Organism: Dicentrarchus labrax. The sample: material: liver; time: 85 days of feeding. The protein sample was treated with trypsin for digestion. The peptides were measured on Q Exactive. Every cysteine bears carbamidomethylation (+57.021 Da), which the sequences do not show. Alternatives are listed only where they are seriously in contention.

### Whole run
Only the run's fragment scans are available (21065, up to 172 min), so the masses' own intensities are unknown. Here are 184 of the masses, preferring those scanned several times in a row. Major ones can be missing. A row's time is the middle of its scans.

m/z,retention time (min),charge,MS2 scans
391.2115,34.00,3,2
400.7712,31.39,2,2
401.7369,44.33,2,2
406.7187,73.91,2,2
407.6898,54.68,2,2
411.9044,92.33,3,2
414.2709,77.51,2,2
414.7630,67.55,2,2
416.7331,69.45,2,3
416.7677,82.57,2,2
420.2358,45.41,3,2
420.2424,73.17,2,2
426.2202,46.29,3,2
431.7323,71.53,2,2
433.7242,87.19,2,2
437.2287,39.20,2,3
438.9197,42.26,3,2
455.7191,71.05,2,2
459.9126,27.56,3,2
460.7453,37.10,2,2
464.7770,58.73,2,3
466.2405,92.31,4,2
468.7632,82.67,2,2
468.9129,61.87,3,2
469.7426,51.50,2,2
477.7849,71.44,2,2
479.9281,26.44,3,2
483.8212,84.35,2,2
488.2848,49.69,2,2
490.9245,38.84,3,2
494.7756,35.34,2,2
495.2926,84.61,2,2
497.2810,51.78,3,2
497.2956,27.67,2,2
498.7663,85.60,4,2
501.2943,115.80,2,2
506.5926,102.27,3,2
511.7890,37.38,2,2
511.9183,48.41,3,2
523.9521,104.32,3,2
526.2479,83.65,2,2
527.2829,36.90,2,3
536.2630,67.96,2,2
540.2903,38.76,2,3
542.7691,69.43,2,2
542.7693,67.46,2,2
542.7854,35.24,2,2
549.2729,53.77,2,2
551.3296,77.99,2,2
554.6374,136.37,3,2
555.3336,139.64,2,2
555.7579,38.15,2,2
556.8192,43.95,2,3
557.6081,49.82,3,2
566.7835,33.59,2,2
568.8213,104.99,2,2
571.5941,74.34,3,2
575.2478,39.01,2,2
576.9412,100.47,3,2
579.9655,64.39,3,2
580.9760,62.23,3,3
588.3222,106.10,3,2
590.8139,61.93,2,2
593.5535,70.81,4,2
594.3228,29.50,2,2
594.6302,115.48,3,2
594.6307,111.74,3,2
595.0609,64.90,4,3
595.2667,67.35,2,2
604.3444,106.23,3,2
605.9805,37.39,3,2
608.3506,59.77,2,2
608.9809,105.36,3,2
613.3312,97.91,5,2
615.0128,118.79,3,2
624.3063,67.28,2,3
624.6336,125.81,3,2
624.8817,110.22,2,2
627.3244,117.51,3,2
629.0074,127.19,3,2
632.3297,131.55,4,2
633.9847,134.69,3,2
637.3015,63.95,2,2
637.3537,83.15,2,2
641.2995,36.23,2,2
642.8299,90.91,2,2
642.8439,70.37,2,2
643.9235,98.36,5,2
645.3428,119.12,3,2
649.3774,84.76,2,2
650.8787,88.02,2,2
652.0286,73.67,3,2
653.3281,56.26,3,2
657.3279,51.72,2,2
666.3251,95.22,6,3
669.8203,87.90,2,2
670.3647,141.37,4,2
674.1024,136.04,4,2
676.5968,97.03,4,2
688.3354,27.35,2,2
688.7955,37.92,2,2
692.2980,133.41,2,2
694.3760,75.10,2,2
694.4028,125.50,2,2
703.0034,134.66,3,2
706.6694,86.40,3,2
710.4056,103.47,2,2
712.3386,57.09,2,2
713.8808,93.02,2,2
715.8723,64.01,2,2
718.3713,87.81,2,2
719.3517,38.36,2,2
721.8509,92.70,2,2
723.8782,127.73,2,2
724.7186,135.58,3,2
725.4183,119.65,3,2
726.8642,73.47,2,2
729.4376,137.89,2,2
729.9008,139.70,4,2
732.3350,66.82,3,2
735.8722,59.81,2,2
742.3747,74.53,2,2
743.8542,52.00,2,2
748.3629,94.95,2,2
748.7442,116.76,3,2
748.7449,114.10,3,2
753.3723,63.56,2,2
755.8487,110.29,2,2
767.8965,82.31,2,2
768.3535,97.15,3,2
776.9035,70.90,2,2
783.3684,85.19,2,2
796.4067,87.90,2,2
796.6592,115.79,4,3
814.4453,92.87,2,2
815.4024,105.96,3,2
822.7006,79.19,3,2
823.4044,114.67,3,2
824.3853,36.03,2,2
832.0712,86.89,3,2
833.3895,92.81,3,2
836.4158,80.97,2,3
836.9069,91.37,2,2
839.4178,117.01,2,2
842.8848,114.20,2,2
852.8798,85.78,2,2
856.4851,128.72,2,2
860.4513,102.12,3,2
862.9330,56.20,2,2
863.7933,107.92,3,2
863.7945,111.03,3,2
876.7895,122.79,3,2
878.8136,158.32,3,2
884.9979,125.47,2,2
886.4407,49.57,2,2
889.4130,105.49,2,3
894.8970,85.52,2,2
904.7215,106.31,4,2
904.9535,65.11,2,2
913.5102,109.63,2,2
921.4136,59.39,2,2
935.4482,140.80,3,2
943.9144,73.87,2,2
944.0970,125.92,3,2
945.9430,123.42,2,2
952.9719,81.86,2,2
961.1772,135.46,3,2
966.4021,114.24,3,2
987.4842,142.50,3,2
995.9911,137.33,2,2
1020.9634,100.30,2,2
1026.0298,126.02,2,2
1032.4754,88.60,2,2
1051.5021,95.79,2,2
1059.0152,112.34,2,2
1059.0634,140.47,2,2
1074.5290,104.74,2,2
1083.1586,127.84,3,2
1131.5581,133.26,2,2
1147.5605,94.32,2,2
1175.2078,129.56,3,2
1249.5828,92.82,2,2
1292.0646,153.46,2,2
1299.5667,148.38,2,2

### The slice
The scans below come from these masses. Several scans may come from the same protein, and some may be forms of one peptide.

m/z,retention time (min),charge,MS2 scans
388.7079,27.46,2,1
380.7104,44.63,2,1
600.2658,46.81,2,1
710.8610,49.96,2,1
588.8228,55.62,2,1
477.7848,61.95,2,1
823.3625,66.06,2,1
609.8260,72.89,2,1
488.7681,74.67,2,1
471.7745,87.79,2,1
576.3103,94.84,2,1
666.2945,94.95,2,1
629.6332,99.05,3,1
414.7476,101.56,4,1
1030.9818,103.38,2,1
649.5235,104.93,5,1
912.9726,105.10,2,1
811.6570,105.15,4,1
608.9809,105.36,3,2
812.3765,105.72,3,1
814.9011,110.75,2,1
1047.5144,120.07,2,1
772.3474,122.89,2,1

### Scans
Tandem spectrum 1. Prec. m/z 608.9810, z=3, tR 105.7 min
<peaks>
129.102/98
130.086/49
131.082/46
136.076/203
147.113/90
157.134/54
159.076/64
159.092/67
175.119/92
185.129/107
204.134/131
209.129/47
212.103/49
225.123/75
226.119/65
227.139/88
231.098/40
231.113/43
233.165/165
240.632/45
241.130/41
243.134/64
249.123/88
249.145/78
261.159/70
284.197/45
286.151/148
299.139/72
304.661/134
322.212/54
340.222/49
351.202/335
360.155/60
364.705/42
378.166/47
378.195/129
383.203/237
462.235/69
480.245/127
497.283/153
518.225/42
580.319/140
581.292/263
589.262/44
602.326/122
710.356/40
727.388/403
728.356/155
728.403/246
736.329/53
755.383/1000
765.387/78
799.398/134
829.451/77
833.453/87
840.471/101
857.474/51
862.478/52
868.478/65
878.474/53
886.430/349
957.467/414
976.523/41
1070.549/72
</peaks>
Sequence: REPPQFIASAFTEFGK 99%
Source protein: Allantoate amidinohydrolase (allc, A0A8C4F4K5)
Labelled peaks: [(129.102, "y(1)-H2O"), (130.086, "y(1)-NH3"), (131.082, "int(AS-CO)"), (147.113, "y(1)"), (157.134, "int(IA-CO)"), (159.076, "int(AS)"), (185.129, "int(IA)"), (204.134, "y(2)"), (226.119, "int(PQ)"), (231.098, "int(TE)"), (231.113, "int(FT-H2O)"), (233.165, "int(FI-CO)"), (240.632, "b(4) 2+"), (249.123, "int(FT)"), (261.159, "int(FI)"), (286.151, "b(2)"), (304.661, "b(5) 2+"), (351.202, "y(3)"), (360.155, "int(FTE-H2O)"), (378.166, "int(FTE)"), (378.195, "b(6) 2+"), (383.203, "b(3)"), (462.235, "y(4)-H2O"), (480.245, "y(4)"), (581.292, "y(5)"), (710.356, "y(6)-H2O"), (727.388, "a(6)"), (728.356, "y(6)"), (755.383, "b(6)"), (799.398, "y(7)"), (886.430, "y(8)"), (957.467, "y(9)"), (1070.549, "y(10)")]

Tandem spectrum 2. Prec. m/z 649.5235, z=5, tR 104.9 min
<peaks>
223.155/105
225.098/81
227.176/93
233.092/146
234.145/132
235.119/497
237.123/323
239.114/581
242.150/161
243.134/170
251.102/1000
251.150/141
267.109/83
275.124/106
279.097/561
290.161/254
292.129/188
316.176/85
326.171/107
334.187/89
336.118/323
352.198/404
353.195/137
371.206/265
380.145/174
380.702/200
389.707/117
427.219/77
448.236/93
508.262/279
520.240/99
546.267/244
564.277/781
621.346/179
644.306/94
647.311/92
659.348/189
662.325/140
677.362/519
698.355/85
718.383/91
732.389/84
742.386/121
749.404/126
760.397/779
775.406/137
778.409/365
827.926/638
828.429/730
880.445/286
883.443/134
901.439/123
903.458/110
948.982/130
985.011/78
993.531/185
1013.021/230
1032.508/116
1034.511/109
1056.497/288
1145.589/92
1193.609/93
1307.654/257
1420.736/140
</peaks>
Sequence: HTLPDLTYDYGALEPHINAEIMQLHHSK 99%
Source protein: Superoxide dismutase (sod2, A0A8C4HIM3)
Labelled peaks: [(223.155, "int(HI-CO)"), (225.098, "int(HS)"), (234.145, "y(2)"), (235.119, "int(PH)"), (239.114, "b(2)"), (242.150, "int(QL)"), (243.134, "int(LE)"), (251.102, "int(YD-CO)"), (251.150, "int(HI)"), (275.124, "int(HH)"), (279.097, "int(YD)"), (292.129, "int(YGA)"), (326.171, "int(LPD)"), (334.187, "b(3)-H2O"), (336.118, "int(DYG)"), (352.198, "b(3)"), (353.195, "y(3)-H2O"), (371.206, "y(3)"), (380.145, "int(TYD)"), (380.702, "b(7)-H2O 2+"), (389.707, "b(7) 2+"), (427.219, "int(TLPD)"), (508.262, "y(4)"), (546.267, "b(5)-H2O"), (564.277, "b(5)"), (621.346, "y(5)"), (659.348, "b(6)-H2O"), (662.325, "int(PHINAE)"), (677.362, "b(6)"), (749.404, "y(6)"), (760.397, "b(7)-H2O"), (778.409, "b(7)"), (827.926, "y(14) 2+"), (828.429, "y(14) 2+ iso1"), (880.445, "y(7)"), (883.443, "y(15)-H2O 2+"), (948.982, "y(16) 2+"), (993.531, "y(8)"), (1013.021, "y(18) 2+"), (1056.497, "b(9)"), (1193.609, "y(10)"), (1307.654, "y(11)"), (1420.736, "y(12)")]

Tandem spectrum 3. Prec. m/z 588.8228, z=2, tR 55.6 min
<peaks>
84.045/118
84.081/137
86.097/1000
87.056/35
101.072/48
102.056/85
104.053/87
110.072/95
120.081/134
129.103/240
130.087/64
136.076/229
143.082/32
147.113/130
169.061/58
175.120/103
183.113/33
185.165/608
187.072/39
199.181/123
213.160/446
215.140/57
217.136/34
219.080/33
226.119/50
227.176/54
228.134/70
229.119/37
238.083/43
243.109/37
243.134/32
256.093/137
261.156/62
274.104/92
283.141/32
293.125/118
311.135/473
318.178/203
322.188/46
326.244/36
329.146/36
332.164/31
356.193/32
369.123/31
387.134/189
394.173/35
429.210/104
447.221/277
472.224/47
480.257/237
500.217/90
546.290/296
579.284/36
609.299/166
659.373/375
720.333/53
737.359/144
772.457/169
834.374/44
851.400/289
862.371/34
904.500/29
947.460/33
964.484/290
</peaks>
Sequence: VLLNQEGTFR 99%
Source protein: SAC domain-containing protein (sacm1lb, A0A8P4GCQ2)
Labelled peaks: [(84.045, "imm(E-H2O)"), (86.097, "imm(L/I)"), (87.056, "imm(N)"), (101.072, "imm(Q)"), (102.056, "imm(E)"), (120.081, "imm(F)"), (175.120, "y(1)"), (185.165, "a(2)"), (199.181, "int(LL-CO)"), (213.160, "b(2)"), (227.176, "int(LL)"), (228.134, "int(LN)"), (243.109, "int(NQ)"), (322.188, "y(2)"), (326.244, "b(3)"), (356.193, "int(LNQ)"), (480.257, "y(4)"), (609.299, "y(5)"), (720.333, "y(6)-NH3"), (737.359, "y(6)"), (834.374, "y(7)-NH3"), (851.400, "y(7)"), (947.460, "y(8)-NH3"), (964.484, "y(8)")]
Looks chimeric with: EGSMLLVEGNK [z=2] - y(1) 147.113, b(2) 187.072, y(2) 261.156, b(3) 274.104, y(3) 318.178, y(4) 447.221, y(5) 546.290, y(6) 659.373, y(7) 772.457

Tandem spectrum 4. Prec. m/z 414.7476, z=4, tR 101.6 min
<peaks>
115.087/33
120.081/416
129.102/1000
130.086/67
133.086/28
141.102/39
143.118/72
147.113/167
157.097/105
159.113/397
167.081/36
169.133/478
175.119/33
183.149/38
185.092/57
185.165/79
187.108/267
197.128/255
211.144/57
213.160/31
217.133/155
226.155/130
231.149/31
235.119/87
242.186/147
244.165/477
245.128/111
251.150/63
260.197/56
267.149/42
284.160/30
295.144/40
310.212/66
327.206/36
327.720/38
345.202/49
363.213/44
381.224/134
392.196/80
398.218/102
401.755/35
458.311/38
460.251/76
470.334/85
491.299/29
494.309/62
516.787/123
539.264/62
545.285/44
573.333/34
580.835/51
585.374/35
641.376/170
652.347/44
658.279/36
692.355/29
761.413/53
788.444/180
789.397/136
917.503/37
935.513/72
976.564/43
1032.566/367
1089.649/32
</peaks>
Sequence: VSPVLKPFFFLHPK 99%
Source protein: Uncharacterized protein (lratb.1, A0A8P4G4U9)
Labelled peaks: [(120.081, "imm(F)"), (129.102, "y(1)-H2O"), (130.086, "y(1)-NH3"), (147.113, "y(1)"), (157.097, "int(SP-CO)"), (159.113, "a(2)"), (167.081, "int(SP-H2O)"), (169.133, "int(PV-CO)"), (185.092, "int(SP)"), (185.165, "int(VL-CO)"), (187.108, "b(2)"), (197.128, "int(PV)"), (213.160, "int(VL)"), (217.133, "int(PF-CO)"), (226.155, "y(2)-H2O"), (235.119, "int(HP)"), (242.186, "int(LK)"), (244.165, "y(2)"), (245.128, "int(PF)"), (251.150, "int(LH)"), (267.149, "int(FF-CO)"), (284.160, "b(3)"), (295.144, "int(FF)"), (310.212, "int(PVL)"), (363.213, "y(3)-H2O"), (381.224, "y(3)"), (392.196, "int(PFF)"), (398.218, "int(FLH)"), (494.309, "y(4)"), (516.787, "y(8) 2+"), (539.264, "int(PFFF)"), (545.285, "int(FFLH)"), (580.835, "y(9) 2+"), (641.376, "y(5)"), (652.347, "int(PFFFL)"), (788.444, "y(6)"), (935.513, "y(7)"), (1032.566, "y(8)")]

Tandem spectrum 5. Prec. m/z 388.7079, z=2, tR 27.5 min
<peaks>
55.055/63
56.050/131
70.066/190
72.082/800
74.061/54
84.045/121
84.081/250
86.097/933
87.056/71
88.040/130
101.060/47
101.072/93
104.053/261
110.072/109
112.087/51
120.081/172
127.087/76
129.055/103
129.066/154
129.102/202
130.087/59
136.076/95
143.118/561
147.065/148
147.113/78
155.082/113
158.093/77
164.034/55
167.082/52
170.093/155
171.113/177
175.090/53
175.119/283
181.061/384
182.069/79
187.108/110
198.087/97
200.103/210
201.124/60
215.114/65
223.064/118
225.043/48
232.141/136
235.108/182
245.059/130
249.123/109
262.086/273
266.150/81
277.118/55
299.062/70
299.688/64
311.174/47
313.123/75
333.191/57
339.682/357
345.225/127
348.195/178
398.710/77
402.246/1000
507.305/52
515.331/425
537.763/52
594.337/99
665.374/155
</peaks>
Sequence: NM(+15.99)IGLGR 99%
Source protein: Allantoate amidinohydrolase (allc, A0A8C4F4K5)
Labelled peaks: [(86.097, "imm(L/I)"), (87.056, "a(1)"), (104.053, "imm(M)"), (112.087, "imm(R-NH3)"), (158.093, "y(1)-NH3"), (175.119, "y(1)"), (198.087, "b(2)-CH4SO"), (215.114, "y(2)-NH3"), (232.141, "y(2)"), (245.059, "b(2)-NH3"), (262.086, "b(2)"), (311.174, "b(3)-CH4SO"), (345.225, "y(3)"), (402.246, "y(4)"), (515.331, "y(5)")]

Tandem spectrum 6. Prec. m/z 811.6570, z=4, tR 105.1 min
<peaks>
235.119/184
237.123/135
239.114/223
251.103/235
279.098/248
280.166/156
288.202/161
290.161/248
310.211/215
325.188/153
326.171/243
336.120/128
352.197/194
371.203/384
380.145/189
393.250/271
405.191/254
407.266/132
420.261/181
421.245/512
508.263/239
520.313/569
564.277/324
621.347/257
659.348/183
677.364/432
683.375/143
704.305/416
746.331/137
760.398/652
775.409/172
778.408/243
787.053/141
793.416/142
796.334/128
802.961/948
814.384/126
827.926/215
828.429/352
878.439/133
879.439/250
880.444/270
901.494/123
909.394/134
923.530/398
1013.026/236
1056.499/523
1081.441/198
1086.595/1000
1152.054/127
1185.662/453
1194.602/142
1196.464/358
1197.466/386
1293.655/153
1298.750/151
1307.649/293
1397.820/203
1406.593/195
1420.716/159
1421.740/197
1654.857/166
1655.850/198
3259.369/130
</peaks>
Same neutral mass as scan 2, in a different charge state and at about the same time. Shared peaks include scan 2's b(9), y(3), y(4), y(5), y(7), y(11), y(14) 2+ and y(18) 2+.
Sequence: HTLPDLTYDYGALEPHINAEIMQLHHSK 90%
Source protein: Superoxide dismutase (sod2, A0A8C4HIM3)
Labelled peaks: [(239.114, "b(2)"), (326.171, "int(LPD)"), (336.120, "int(DYG)"), (352.197, "b(3)"), (371.203, "y(3)"), (380.145, "int(TYD)"), (508.263, "y(4)"), (564.277, "b(5)"), (621.347, "y(5)"), (659.348, "b(6)-H2O"), (677.364, "b(6)"), (760.398, "b(7)-H2O"), (778.408, "b(7)"), (827.926, "y(14) 2+"), (828.429, "y(14) 2+ iso1"), (880.444, "y(7)"), (1013.026, "y(18) 2+"), (1056.499, "b(9)"), (1152.054, "y(20) 2+"), (1307.649, "y(11)"), (1654.857, "y(14)"), (1655.850, "y(14) iso1")]
Looks chimeric with: QPVLVYIPPQAELR [z=2] - y(2) 288.202, b(3) 325.188, y(8) 923.530, y(9) 1086.595, y(10) 1185.662, y(11) 1298.750, y(12) 1397.820

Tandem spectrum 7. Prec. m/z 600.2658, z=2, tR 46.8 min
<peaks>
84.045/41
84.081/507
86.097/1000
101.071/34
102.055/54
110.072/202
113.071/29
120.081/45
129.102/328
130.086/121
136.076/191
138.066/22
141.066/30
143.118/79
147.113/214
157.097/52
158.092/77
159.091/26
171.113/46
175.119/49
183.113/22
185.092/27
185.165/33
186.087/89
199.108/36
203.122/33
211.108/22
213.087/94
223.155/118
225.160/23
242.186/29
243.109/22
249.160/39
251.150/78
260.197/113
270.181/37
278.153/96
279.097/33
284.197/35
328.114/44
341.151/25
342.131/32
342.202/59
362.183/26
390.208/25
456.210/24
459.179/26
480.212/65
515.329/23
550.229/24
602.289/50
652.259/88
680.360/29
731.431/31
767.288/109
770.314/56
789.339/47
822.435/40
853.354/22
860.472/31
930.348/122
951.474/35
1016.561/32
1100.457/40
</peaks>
Sequence: VGIYDGDSDMK 99%
Source protein: Endoplasmic reticulum resident protein 27 (LOC127354596, A0A8C4F509)
Labelled peaks: [(84.081, "imm(K-NH3)"), (86.097, "imm(L/I)"), (129.102, "a(2)"), (130.086, "y(1)-NH3"), (136.076, "imm(Y)"), (143.118, "int(GI-CO)"), (147.113, "y(1)"), (157.097, "b(2)"), (171.113, "int(GI)"), (242.186, "a(3)"), (270.181, "b(3)"), (278.153, "y(2)"), (279.097, "int(YD)"), (480.212, "y(4)"), (652.259, "y(6)"), (767.288, "y(7)"), (789.339, "b(8)-H2O"), (930.348, "y(8)"), (1100.457, "y(10)")]

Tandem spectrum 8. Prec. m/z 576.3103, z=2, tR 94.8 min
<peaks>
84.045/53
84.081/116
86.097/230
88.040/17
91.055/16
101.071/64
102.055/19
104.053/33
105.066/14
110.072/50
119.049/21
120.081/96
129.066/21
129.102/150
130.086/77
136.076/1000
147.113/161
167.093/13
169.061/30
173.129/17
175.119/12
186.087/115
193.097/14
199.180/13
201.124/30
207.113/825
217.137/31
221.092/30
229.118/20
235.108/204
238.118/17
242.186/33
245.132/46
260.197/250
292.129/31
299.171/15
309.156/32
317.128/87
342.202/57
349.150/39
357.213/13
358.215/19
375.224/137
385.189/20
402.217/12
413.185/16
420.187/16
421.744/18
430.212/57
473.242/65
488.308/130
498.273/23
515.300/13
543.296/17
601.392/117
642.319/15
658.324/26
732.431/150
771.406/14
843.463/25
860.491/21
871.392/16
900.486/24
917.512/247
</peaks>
Sequence: AYGQMLLDLK 99%
Source protein: Uncharacterized protein (lratb.1, A0A8P4G4U9)
Labelled peaks: [(84.045, "imm(Q-NH3)"), (84.081, "imm(K-NH3)"), (86.097, "imm(L/I)"), (88.040, "imm(D)"), (101.071, "imm(Q)"), (104.053, "imm(M)"), (129.102, "y(1)-H2O"), (130.086, "y(1)-NH3"), (136.076, "imm(Y)"), (147.113, "y(1)"), (186.087, "int(GQ)"), (193.097, "int(YG-CO)"), (201.124, "int(LD-CO)"), (207.113, "a(2)"), (217.137, "int(ML-CO)"), (221.092, "int(YG)"), (229.118, "int(LD)"), (235.108, "b(2)"), (242.186, "y(2)-H2O"), (245.132, "int(ML)"), (260.197, "y(2)"), (292.129, "b(3)"), (317.128, "int(GQM)"), (342.202, "int(LLD)"), (349.150, "int(YGQ)"), (357.213, "y(3)-H2O"), (358.215, "int(MLL)"), (375.224, "y(3)"), (420.187, "b(4)"), (421.744, "y(7)-H2O 2+"), (430.212, "int(GQML)"), (473.242, "int(MLLD)"), (488.308, "y(4)"), (601.392, "y(5)"), (732.431, "y(6)"), (843.463, "y(7)-NH3"), (860.491, "y(7)"), (900.486, "y(8)-NH3"), (917.512, "y(8)")]

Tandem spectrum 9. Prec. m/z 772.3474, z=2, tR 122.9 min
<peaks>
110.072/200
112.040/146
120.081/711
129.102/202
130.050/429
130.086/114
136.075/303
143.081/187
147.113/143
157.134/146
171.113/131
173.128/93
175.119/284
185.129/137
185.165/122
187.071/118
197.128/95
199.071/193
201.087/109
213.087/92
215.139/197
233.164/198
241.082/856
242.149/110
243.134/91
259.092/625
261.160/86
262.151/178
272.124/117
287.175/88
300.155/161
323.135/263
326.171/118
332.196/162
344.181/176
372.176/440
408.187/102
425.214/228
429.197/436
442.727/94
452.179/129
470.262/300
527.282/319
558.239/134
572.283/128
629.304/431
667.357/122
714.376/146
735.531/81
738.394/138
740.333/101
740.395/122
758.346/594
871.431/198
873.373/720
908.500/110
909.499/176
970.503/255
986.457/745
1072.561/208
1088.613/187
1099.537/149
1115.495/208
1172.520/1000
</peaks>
Sequence: (+42.01)-SEIGEIDEGFYSR 99%
Source protein: E1 ubiquitin-activating enzyme (uba7, A0A8C4IJF9)
Labelled peaks: [(120.081, "imm(F)"), (130.050, "b(1)"), (136.075, "imm(Y)"), (171.113, "int(IG)"), (175.119, "y(1)"), (187.071, "int(GE)"), (215.139, "int(EI-CO)"), (241.082, "b(2)-H2O"), (243.134, "int(EI)"), (259.092, "b(2)"), (262.151, "y(2)"), (300.155, "int(EIG)"), (344.181, "a(3)"), (372.176, "b(3)"), (408.187, "y(3)-NH3"), (425.214, "y(3)"), (429.197, "b(4)"), (558.239, "b(5)"), (572.283, "y(4)"), (629.304, "y(5)"), (740.333, "y(6)-H2O"), (758.346, "y(6)"), (873.373, "y(7)"), (986.457, "y(8)"), (1115.495, "y(9)"), (1172.520, "y(10)")]

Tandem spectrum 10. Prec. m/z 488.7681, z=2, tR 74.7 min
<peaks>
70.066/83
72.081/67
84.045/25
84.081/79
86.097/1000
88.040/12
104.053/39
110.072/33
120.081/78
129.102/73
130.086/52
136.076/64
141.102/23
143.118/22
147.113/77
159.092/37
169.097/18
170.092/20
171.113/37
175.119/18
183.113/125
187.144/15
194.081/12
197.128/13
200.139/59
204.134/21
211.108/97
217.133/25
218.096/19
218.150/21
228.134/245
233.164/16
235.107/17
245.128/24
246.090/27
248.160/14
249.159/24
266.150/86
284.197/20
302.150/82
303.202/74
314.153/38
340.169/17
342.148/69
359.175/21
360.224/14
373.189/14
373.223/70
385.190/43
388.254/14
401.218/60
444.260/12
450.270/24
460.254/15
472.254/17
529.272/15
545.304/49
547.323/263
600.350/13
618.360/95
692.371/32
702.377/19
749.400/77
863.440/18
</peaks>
Sequence: LNMAPFGVK 99%
Source protein: Retinol dehydrogenase 3 (LOC127378845, A0A8C4HDH0)
Labelled peaks: [(70.066, "imm(P)"), (72.081, "imm(V)"), (84.081, "imm(K-NH3)"), (86.097, "imm(L/I)"), (104.053, "imm(M)"), (120.081, "imm(F)"), (129.102, "y(1)-H2O"), (130.086, "y(1)-NH3"), (141.102, "int(AP-CO)"), (147.113, "y(1)"), (169.097, "int(AP)"), (200.139, "a(2)"), (211.108, "b(2)-NH3"), (217.133, "int(PF-CO)"), (218.096, "int(NM-CO)"), (228.134, "b(2)"), (245.128, "int(PF)"), (246.090, "int(NM)"), (302.150, "int(PFG)"), (303.202, "y(3)"), (342.148, "b(3)-NH3"), (359.175, "b(3)"), (373.189, "int(APFG)"), (401.218, "int(PFGV)"), (450.270, "y(4)"), (547.323, "y(5)"), (618.360, "y(6)"), (749.400, "y(7)"), (863.440, "y(8)")]

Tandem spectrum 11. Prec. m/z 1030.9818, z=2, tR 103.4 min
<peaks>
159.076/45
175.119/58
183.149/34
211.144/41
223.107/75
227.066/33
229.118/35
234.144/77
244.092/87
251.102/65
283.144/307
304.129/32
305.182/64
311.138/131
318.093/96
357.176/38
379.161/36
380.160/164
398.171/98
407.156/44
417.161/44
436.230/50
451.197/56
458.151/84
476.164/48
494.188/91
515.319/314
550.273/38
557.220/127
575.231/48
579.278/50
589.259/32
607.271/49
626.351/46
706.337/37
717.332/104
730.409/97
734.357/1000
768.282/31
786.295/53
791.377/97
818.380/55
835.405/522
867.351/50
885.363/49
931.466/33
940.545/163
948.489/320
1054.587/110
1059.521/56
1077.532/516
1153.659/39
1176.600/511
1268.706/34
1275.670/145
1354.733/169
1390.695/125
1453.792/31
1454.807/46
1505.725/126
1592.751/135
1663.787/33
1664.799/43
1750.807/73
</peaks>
Sequence: unassigned

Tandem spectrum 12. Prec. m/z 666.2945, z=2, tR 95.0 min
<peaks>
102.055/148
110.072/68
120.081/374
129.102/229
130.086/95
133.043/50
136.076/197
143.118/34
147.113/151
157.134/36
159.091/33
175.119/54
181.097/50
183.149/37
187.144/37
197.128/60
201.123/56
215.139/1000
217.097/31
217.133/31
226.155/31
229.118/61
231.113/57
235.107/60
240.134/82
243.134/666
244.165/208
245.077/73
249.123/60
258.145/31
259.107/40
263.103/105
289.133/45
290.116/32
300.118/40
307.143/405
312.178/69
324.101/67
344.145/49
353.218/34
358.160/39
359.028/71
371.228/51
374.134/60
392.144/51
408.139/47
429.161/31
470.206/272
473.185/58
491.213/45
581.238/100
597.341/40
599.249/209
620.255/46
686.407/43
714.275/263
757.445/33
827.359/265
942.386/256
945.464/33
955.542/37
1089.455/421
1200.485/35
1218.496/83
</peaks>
Sequence: IEFDLDEYCK 99%
Source protein: Cytosolic non-specific dipeptidase (cndp2, A0A8C4EXP8)
Labelled peaks: [(102.055, "imm(E)"), (120.081, "imm(F)"), (129.102, "y(1)-H2O"), (130.086, "y(1)-NH3"), (133.043, "imm(C(cam))"), (136.076, "imm(Y)"), (147.113, "y(1)"), (201.123, "int(DL-CO)"), (215.139, "a(2)"), (229.118, "int(DL)"), (235.107, "int(FD-CO)"), (243.134, "b(2)"), (245.077, "int(DE)"), (263.103, "int(FD)"), (289.133, "y(2)-H2O"), (290.116, "y(2)-NH3"), (307.143, "y(2)"), (324.101, "int(YC)"), (344.145, "int(DLD)"), (358.160, "int(LDE)"), (374.134, "int(EFD-H2O)"), (392.144, "int(EFD)"), (408.139, "int(DEY)"), (470.206, "y(3)"), (473.185, "int(DLDE)"), (491.213, "int(FDLD)"), (581.238, "y(4)-H2O"), (599.249, "y(4)"), (714.275, "y(5)"), (827.359, "y(6)"), (942.386, "y(7)"), (1089.455, "y(8)"), (1200.485, "y(9)-H2O"), (1218.496, "y(9)")]

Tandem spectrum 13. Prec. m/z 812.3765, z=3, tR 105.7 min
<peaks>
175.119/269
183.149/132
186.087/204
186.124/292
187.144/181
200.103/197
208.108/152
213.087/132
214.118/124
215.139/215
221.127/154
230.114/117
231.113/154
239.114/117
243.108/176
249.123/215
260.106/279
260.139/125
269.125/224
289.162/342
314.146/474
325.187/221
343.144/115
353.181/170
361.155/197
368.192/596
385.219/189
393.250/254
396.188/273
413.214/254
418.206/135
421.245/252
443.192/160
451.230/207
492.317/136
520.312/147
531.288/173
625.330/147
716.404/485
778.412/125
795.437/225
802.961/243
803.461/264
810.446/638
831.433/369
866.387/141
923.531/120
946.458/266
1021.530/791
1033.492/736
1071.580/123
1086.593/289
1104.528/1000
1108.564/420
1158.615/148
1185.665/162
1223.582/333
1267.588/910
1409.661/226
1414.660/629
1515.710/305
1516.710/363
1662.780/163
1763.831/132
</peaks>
Sequence: not identified

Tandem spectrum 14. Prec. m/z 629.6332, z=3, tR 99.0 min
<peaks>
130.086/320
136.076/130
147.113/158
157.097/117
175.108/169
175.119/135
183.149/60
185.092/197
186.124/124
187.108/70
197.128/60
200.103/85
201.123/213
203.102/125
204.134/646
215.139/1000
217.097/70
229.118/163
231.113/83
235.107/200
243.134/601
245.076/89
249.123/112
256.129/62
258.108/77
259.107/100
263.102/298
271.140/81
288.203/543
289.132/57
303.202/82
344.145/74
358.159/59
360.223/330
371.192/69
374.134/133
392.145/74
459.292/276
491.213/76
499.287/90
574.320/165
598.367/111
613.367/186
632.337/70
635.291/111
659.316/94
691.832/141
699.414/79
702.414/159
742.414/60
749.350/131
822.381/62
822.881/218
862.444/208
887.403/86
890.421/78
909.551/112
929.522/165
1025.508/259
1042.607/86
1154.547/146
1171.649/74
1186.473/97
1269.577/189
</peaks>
Compared with scan 12, this peptide measures about 555.30 Da heavier. Shared peaks include scan 12's b(2) and y(1). Shifted by that mass: scan 12's y(2) to 862.444 (y(8) here), y(3) to 1025.508 (y(9) here), y(4) to 1154.547 (y(10) here), y(5) to 1269.577 (y(11) here).
Sequence: IEFDLDEYCKDVGVGK 99%
Source protein: Cytosolic non-specific dipeptidase (cndp2, A0A8C4EXP8)
Labelled peaks: [(130.086, "y(1)-NH3"), (136.076, "imm(Y)"), (147.113, "y(1)"), (157.097, "int(VG)"), (186.124, "y(2)-H2O"), (187.108, "y(2)-NH3"), (201.123, "int(DL-CO)"), (204.134, "y(2)"), (215.139, "a(2)"), (229.118, "int(DL)"), (235.107, "int(FD-CO)"), (243.134, "b(2)"), (245.076, "int(DE)"), (263.102, "int(FD)"), (289.132, "int(CK)"), (303.202, "y(3)"), (344.145, "int(DLD)"), (358.159, "int(LDE)"), (360.223, "y(4)"), (371.192, "int(DVGV)"), (374.134, "int(EFD-H2O)"), (392.145, "int(EFD)"), (459.292, "y(5)"), (491.213, "int(FDLD)"), (574.320, "y(6)"), (635.291, "y(11) 2+"), (691.832, "y(12) 2+"), (702.414, "y(7)"), (749.350, "y(13) 2+"), (822.881, "y(14) 2+"), (862.444, "y(8)"), (887.403, "y(15) 2+"), (1025.508, "y(9)"), (1154.547, "y(10)"), (1269.577, "y(11)")]
Looks chimeric with: TTAQALQELGMKPLDLR [z=3] - y(1) 175.119, b(2) 203.102, y(2) 288.203, y(5) 613.367, y(8) 929.522, y(9) 1042.607, y(10) 1171.649

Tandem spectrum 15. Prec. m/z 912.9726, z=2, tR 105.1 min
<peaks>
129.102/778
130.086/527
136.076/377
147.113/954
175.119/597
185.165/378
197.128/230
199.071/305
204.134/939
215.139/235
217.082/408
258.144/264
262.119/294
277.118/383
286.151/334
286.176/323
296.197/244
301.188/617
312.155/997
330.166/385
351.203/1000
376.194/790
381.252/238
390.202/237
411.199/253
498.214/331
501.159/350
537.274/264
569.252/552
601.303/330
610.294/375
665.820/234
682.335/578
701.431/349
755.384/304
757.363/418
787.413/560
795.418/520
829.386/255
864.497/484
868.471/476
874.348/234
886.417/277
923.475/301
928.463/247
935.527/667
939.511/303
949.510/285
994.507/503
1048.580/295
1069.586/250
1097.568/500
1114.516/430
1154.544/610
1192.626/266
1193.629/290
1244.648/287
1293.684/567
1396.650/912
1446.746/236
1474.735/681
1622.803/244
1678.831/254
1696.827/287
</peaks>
Same neutral mass as scan 1, in a different charge state. Recurring here: scan 1's b(2), b(6), y(1), y(2) and y(3).
Sequence: REPPQFIASAFTEFGK 90%
Source protein: Allantoate amidinohydrolase (allc, A0A8C4F4K5)
Labelled peaks: [(129.102, "y(1)-H2O"), (130.086, "y(1)-NH3"), (147.113, "y(1)"), (204.134, "y(2)"), (286.151, "b(2)"), (351.203, "y(3)"), (755.384, "b(6)"), (868.471, "b(7)"), (939.511, "b(8)"), (1069.586, "a(10)"), (1097.568, "b(10)"), (1244.648, "b(11)"), (1446.746, "a(13)"), (1474.735, "b(13)"), (1678.831, "b(15)")]

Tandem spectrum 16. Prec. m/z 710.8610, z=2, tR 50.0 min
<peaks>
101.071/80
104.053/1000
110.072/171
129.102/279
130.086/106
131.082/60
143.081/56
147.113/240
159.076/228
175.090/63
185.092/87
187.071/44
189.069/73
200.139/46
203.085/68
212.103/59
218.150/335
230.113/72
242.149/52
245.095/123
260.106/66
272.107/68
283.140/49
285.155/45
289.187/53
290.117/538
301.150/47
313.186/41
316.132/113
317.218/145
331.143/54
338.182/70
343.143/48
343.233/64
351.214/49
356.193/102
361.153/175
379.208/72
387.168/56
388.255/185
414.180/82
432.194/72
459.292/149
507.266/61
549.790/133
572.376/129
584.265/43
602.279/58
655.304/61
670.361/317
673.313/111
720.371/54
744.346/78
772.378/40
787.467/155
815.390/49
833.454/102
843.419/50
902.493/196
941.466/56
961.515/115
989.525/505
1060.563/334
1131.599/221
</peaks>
Sequence: TGMAASDSQLAAVAK 99%
Source protein: Allantoate amidinohydrolase (allc, A0A8C4F4K5)
Labelled peaks: [(101.071, "imm(Q)"), (104.053, "imm(M)"), (129.102, "y(1)-H2O"), (130.086, "y(1)-NH3"), (131.082, "a(2)"), (143.081, "int(AA)"), (147.113, "y(1)"), (159.076, "b(2)"), (175.090, "int(MA-CO)"), (189.069, "int(GM)"), (200.139, "y(2)-H2O"), (203.085, "int(MA)"), (212.103, "int(AAS-H2O)"), (218.150, "y(2)"), (230.113, "int(AAS)"), (242.149, "int(QL)"), (260.106, "int(GMA)"), (272.107, "b(3)-H2O"), (290.117, "b(3)"), (313.186, "int(QLA)"), (317.218, "y(3)"), (331.143, "int(GMAA)"), (343.143, "b(4)-H2O"), (361.153, "b(4)"), (388.255, "y(4)"), (414.180, "b(5)-H2O"), (432.194, "b(5)"), (459.292, "y(5)"), (572.376, "y(6)"), (787.467, "y(8)"), (902.493, "y(9)"), (989.525, "y(10)"), (1060.563, "y(11)"), (1131.599, "y(12)")]

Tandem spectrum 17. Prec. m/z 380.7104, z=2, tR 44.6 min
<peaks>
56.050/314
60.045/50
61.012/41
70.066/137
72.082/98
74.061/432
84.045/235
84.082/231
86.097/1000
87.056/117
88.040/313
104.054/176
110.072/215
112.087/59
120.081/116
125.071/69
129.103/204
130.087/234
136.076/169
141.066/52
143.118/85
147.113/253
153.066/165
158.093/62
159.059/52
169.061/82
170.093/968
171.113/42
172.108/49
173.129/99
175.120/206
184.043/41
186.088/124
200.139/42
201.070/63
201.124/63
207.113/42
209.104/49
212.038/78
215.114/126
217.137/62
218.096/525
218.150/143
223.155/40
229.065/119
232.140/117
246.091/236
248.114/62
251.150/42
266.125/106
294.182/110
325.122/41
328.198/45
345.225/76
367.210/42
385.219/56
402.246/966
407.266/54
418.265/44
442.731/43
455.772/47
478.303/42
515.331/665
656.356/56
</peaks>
Compared with scan 5, this peptide measures about 16.00 Da lighter. Recurring here: that scan's y(1), y(2), y(3), y(4) and y(5). Shifted by that mass: that scan's b(2) to 246.091.
Sequence: NMIGLGR 99%
Source protein: Allantoate amidinohydrolase (allc, A0A8C4F4K5)
Labelled peaks: [(86.097, "imm(L/I)"), (87.056, "a(1)"), (104.054, "imm(M)"), (112.087, "imm(R-NH3)"), (143.118, "int(IG-CO)"), (158.093, "y(1)-NH3"), (171.113, "int(IG)"), (175.120, "y(1)"), (215.114, "y(2)-NH3"), (218.096, "a(2)"), (229.065, "b(2)-NH3"), (232.140, "y(2)"), (246.091, "b(2)"), (328.198, "y(3)-NH3"), (345.225, "y(3)"), (385.219, "y(4)-NH3"), (402.246, "y(4)"), (515.331, "y(5)")]

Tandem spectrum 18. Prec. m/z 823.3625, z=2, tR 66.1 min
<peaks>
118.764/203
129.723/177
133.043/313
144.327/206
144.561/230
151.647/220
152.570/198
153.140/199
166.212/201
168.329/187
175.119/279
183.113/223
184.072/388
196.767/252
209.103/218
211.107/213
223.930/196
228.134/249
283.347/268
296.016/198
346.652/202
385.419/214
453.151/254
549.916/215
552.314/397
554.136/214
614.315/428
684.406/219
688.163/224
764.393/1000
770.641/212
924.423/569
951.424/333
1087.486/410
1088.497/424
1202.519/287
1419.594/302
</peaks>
Sequence: LNSEDYCPDYTIR 99%
Source protein: Receptor-type tyrosine-protein phosphatase C (ptprc, A0A8P4KII9)
Labelled peaks: [(133.043, "imm(C(cam))"), (175.119, "y(1)"), (211.107, "b(2)-NH3"), (228.134, "b(2)"), (552.314, "y(4)"), (764.393, "y(6)"), (924.423, "y(7)"), (1087.486, "y(8)"), (1088.497, "y(8) iso1"), (1202.519, "y(9)")]

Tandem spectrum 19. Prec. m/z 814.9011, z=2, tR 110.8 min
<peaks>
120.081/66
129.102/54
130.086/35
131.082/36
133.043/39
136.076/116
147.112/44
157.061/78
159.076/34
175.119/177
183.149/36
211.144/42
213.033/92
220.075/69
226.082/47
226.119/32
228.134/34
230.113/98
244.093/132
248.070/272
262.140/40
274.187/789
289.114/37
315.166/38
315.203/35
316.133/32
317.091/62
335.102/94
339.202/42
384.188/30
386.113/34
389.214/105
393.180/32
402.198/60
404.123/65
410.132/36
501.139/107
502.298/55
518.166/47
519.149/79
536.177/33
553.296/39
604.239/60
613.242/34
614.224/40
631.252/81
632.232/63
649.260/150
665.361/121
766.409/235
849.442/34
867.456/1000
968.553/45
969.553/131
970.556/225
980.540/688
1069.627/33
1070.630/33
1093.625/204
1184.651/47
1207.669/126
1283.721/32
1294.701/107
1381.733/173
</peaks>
Sequence: SCSSNLITTYLDVR 99%
Source protein: Retinol dehydrogenase 3 (LOC127378845, A0A8C4HDH0)
Labelled peaks: [(133.043, "imm(C(cam))"), (136.076, "imm(Y)"), (175.119, "y(1)"), (220.075, "a(2)"), (228.134, "int(NL)"), (248.070, "b(2)"), (274.187, "y(2)"), (289.114, "int(SSN)"), (315.166, "int(SNL)"), (317.091, "b(3)-H2O"), (335.102, "b(3)"), (389.214, "y(3)"), (402.198, "int(SSNL)"), (404.123, "b(4)-H2O"), (502.298, "y(4)"), (518.166, "b(5)-H2O"), (519.149, "b(5)-NH3"), (536.177, "b(5)"), (631.252, "b(6)-H2O"), (632.232, "b(6)-NH3"), (649.260, "b(6)"), (665.361, "y(5)"), (766.409, "y(6)"), (849.442, "y(7)-H2O"), (867.456, "y(7)"), (980.540, "y(8)"), (1093.625, "y(9)"), (1207.669, "y(10)"), (1294.701, "y(11)"), (1381.733, "y(12)")]

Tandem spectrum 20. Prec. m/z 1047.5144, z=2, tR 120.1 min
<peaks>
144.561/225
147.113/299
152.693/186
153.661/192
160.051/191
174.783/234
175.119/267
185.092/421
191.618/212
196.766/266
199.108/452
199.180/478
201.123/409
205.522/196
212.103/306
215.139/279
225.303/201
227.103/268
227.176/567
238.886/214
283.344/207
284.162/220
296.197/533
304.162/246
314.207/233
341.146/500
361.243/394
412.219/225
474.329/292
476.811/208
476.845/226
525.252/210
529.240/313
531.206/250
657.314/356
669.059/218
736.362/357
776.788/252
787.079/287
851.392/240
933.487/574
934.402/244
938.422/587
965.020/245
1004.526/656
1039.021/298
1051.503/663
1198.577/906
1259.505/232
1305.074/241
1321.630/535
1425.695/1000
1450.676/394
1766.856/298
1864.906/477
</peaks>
Sequence: QTPENVNLFLSDEGFVER 99%
Source protein: E1 ubiquitin-activating enzyme (uba7, A0A8C4IJF9)
Labelled peaks: [(175.119, "y(1)"), (212.103, "b(2)-H2O"), (304.162, "y(2)"), (341.146, "int(PEN)"), (736.362, "y(6)"), (851.392, "y(7)"), (938.422, "y(8)"), (1051.503, "y(9)"), (1198.577, "y(10)"), (1425.695, "y(12)"), (1864.906, "y(16)")]

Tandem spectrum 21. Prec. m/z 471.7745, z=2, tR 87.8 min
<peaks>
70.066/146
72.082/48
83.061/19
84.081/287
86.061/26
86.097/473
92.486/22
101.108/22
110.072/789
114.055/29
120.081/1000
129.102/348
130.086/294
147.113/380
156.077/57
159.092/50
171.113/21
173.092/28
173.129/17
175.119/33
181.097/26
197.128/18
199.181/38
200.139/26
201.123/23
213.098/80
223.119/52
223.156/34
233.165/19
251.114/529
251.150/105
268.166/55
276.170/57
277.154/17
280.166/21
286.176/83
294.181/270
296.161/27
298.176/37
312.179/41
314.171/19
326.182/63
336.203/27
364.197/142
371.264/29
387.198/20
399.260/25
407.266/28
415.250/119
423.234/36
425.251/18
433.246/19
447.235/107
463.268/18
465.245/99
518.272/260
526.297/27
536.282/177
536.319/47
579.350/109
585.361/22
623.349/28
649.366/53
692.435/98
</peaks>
Sequence: (+42.01)-AHLTALFK 99%
Source protein: Cytosolic non-specific dipeptidase (cndp2, A0A8C4EXP8)
Labelled peaks: [(84.081, "imm(K-NH3)"), (86.061, "a(1)"), (86.097, "imm(L/I)"), (101.108, "imm(K)"), (110.072, "imm(H)"), (114.055, "b(1)"), (120.081, "imm(F)"), (129.102, "y(1)-H2O"), (130.086, "y(1)-NH3"), (147.113, "y(1)"), (173.092, "int(TA)"), (223.119, "a(2)"), (223.156, "int(HL-CO)"), (251.114, "b(2)"), (251.150, "int(HL)"), (268.166, "int(LTA-H2O)"), (276.170, "y(2)-H2O"), (277.154, "y(2)-NH3"), (286.176, "int(LTA)"), (294.181, "y(2)"), (336.203, "a(3)"), (364.197, "b(3)"), (399.260, "int(LTAL)"), (407.266, "y(3)"), (415.250, "y(7) 2+"), (423.234, "int(HLTA)"), (433.246, "int(TALF)"), (447.235, "b(4)-H2O"), (465.245, "b(4)"), (518.272, "b(5)-H2O"), (536.282, "b(5)"), (579.350, "y(5)"), (649.366, "b(6)"), (692.435, "y(6)")]

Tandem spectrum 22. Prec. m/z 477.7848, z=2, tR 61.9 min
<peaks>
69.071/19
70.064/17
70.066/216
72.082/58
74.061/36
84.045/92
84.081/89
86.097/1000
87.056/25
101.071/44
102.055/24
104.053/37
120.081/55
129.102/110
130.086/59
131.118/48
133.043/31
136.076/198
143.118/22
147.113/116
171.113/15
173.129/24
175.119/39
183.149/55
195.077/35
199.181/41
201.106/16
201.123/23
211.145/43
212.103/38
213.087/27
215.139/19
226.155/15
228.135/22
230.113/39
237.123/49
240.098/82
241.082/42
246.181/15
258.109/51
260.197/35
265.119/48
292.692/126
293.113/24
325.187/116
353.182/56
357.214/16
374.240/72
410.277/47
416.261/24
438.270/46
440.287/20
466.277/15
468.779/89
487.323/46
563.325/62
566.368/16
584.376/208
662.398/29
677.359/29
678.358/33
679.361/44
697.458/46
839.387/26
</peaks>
Sequence: QELPINIK 99%
Source protein: Cytosolic non-specific dipeptidase (cndp2, A0A8C4EXP8)
Labelled peaks: [(70.066, "imm(P)"), (84.045, "imm(E-H2O)"), (84.081, "imm(K-NH3)"), (86.097, "imm(L/I)"), (87.056, "imm(N)"), (101.071, "a(1)"), (102.055, "imm(E)"), (129.102, "y(1)-H2O"), (130.086, "y(1)-NH3"), (147.113, "y(1)"), (183.149, "int(LP-CO)"), (211.145, "int(LP)"), (228.135, "int(IN)"), (230.113, "a(2)"), (240.098, "b(2)-H2O"), (241.082, "b(2)-NH3"), (258.109, "b(2)"), (260.197, "y(2)"), (292.692, "y(5) 2+"), (325.187, "int(PIN)"), (353.182, "b(3)-H2O"), (357.214, "y(3)-NH3"), (374.240, "y(3)"), (438.270, "int(LPIN)"), (468.779, "precursor-H2O 2+"), (487.323, "y(4)"), (584.376, "y(5)"), (677.359, "b(6)-H2O"), (697.458, "y(6)")]

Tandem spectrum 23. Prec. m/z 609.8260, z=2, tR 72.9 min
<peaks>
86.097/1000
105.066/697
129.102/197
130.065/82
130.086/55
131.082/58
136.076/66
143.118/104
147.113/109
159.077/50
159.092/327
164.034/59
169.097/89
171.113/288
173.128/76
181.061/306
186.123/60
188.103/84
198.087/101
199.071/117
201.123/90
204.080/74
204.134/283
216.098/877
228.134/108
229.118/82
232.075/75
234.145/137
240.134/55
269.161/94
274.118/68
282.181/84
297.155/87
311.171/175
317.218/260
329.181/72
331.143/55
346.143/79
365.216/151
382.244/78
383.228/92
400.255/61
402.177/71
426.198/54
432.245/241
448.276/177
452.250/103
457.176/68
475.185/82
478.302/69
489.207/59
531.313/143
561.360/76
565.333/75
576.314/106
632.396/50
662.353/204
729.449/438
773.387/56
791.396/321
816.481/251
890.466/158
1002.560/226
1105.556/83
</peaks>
Sequence: LGGTVEMVDIGK 99%
Source protein: Cytosolic non-specific dipeptidase (cndp2, A0A8C4EXP8)
Labelled peaks: [(86.097, "imm(L/I)"), (129.102, "y(1)-H2O"), (130.086, "y(1)-NH3"), (143.118, "a(2)"), (147.113, "y(1)"), (171.113, "b(2)"), (186.123, "y(2)-H2O"), (198.087, "int(GGT-H2O)"), (204.134, "y(2)"), (216.098, "int(GGT)"), (228.134, "b(3)"), (311.171, "b(4)-H2O"), (317.218, "y(3)"), (329.181, "b(4)"), (346.143, "int(MVD)"), (432.245, "y(4)"), (475.185, "int(EMVD)"), (531.313, "y(5)"), (662.353, "y(6)"), (773.387, "y(7)-H2O"), (791.396, "y(7)"), (890.466, "y(8)"), (1105.556, "y(11)")]

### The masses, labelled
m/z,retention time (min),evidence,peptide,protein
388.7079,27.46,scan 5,NM(+15.99)IGLGR,allc
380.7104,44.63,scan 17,NMIGLGR,allc
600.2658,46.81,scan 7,VGIYDGDSDMK,Endoplasmic reticulum resident protein 27 (A0A8C4F509)
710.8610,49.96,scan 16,TGMAASDSQLAAVAK,allc
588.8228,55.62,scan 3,VLLNQEGTFR,sacm1lb
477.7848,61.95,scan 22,QELPINIK,cndp2
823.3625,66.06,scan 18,LNSEDYCPDYTIR,ptprc
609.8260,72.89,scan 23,LGGTVEMVDIGK,cndp2
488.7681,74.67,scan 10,LNMAPFGVK,Retinol dehydrogenase 3 (A0A8C4HDH0)
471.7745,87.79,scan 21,(+42.01)-AHLTALFK,cndp2
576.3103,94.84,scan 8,AYGQMLLDLK,lratb.1
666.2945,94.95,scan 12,IEFDLDEYCK,cndp2
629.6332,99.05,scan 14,IEFDLDEYCKDVGVGK,cndp2
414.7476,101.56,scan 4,VSPVLKPFFFLHPK,lratb.1
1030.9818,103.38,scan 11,unknown,-
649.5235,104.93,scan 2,HTLPDLTYDYGALEPHINAEIMQLHHSK,sod2
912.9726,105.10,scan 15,REPPQFIASAFTEFGK,allc
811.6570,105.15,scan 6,HTLPDLTYDYGALEPHINAEIMQLHHSK,sod2
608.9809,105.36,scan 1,REPPQFIASAFTEFGK,allc
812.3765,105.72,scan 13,unknown,-
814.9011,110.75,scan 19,SCSSNLITTYLDVR,Retinol dehydrogenase 3 (A0A8C4HDH0)
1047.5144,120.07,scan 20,QTPENVNLFLSDEGFVER,uba7
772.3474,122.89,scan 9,(+42.01)-SEIGEIDEGFYSR,uba7

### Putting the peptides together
- Scans 1, 5, 15, 16 and 17: 3 peptides of Allantoate amidinohydrolase (allc, A0A8C4F4K5). These scans cover residues 41-56, 122-136 and 230-236 of its 400 residues.
- Scans 4 and 8: 2 peptides of Uncharacterized protein (lratb.1, A0A8P4G4U9). These scans cover residues 473-486 and 627-636 of its 648 residues.
- Scans 9 and 20: 2 peptides of E1 ubiquitin-activating enzyme (uba7, A0A8C4IJF9). These scans cover residues 63-75 and 672-689 of its 1076 residues.
- Scans 10 and 19: 2 peptides of Retinol dehydrogenase 3 (LOC127378845, A0A8C4HDH0). These scans cover residues 72-85 and 192-200 of its 319 residues.
- Scans 12, 14, 21, 22 and 23: 5 peptides of Cytosolic non-specific dipeptidase (cndp2, A0A8C4EXP8). These scans cover residues 2-9, 55-66, 152-159 and 280-295 of its 469 residues.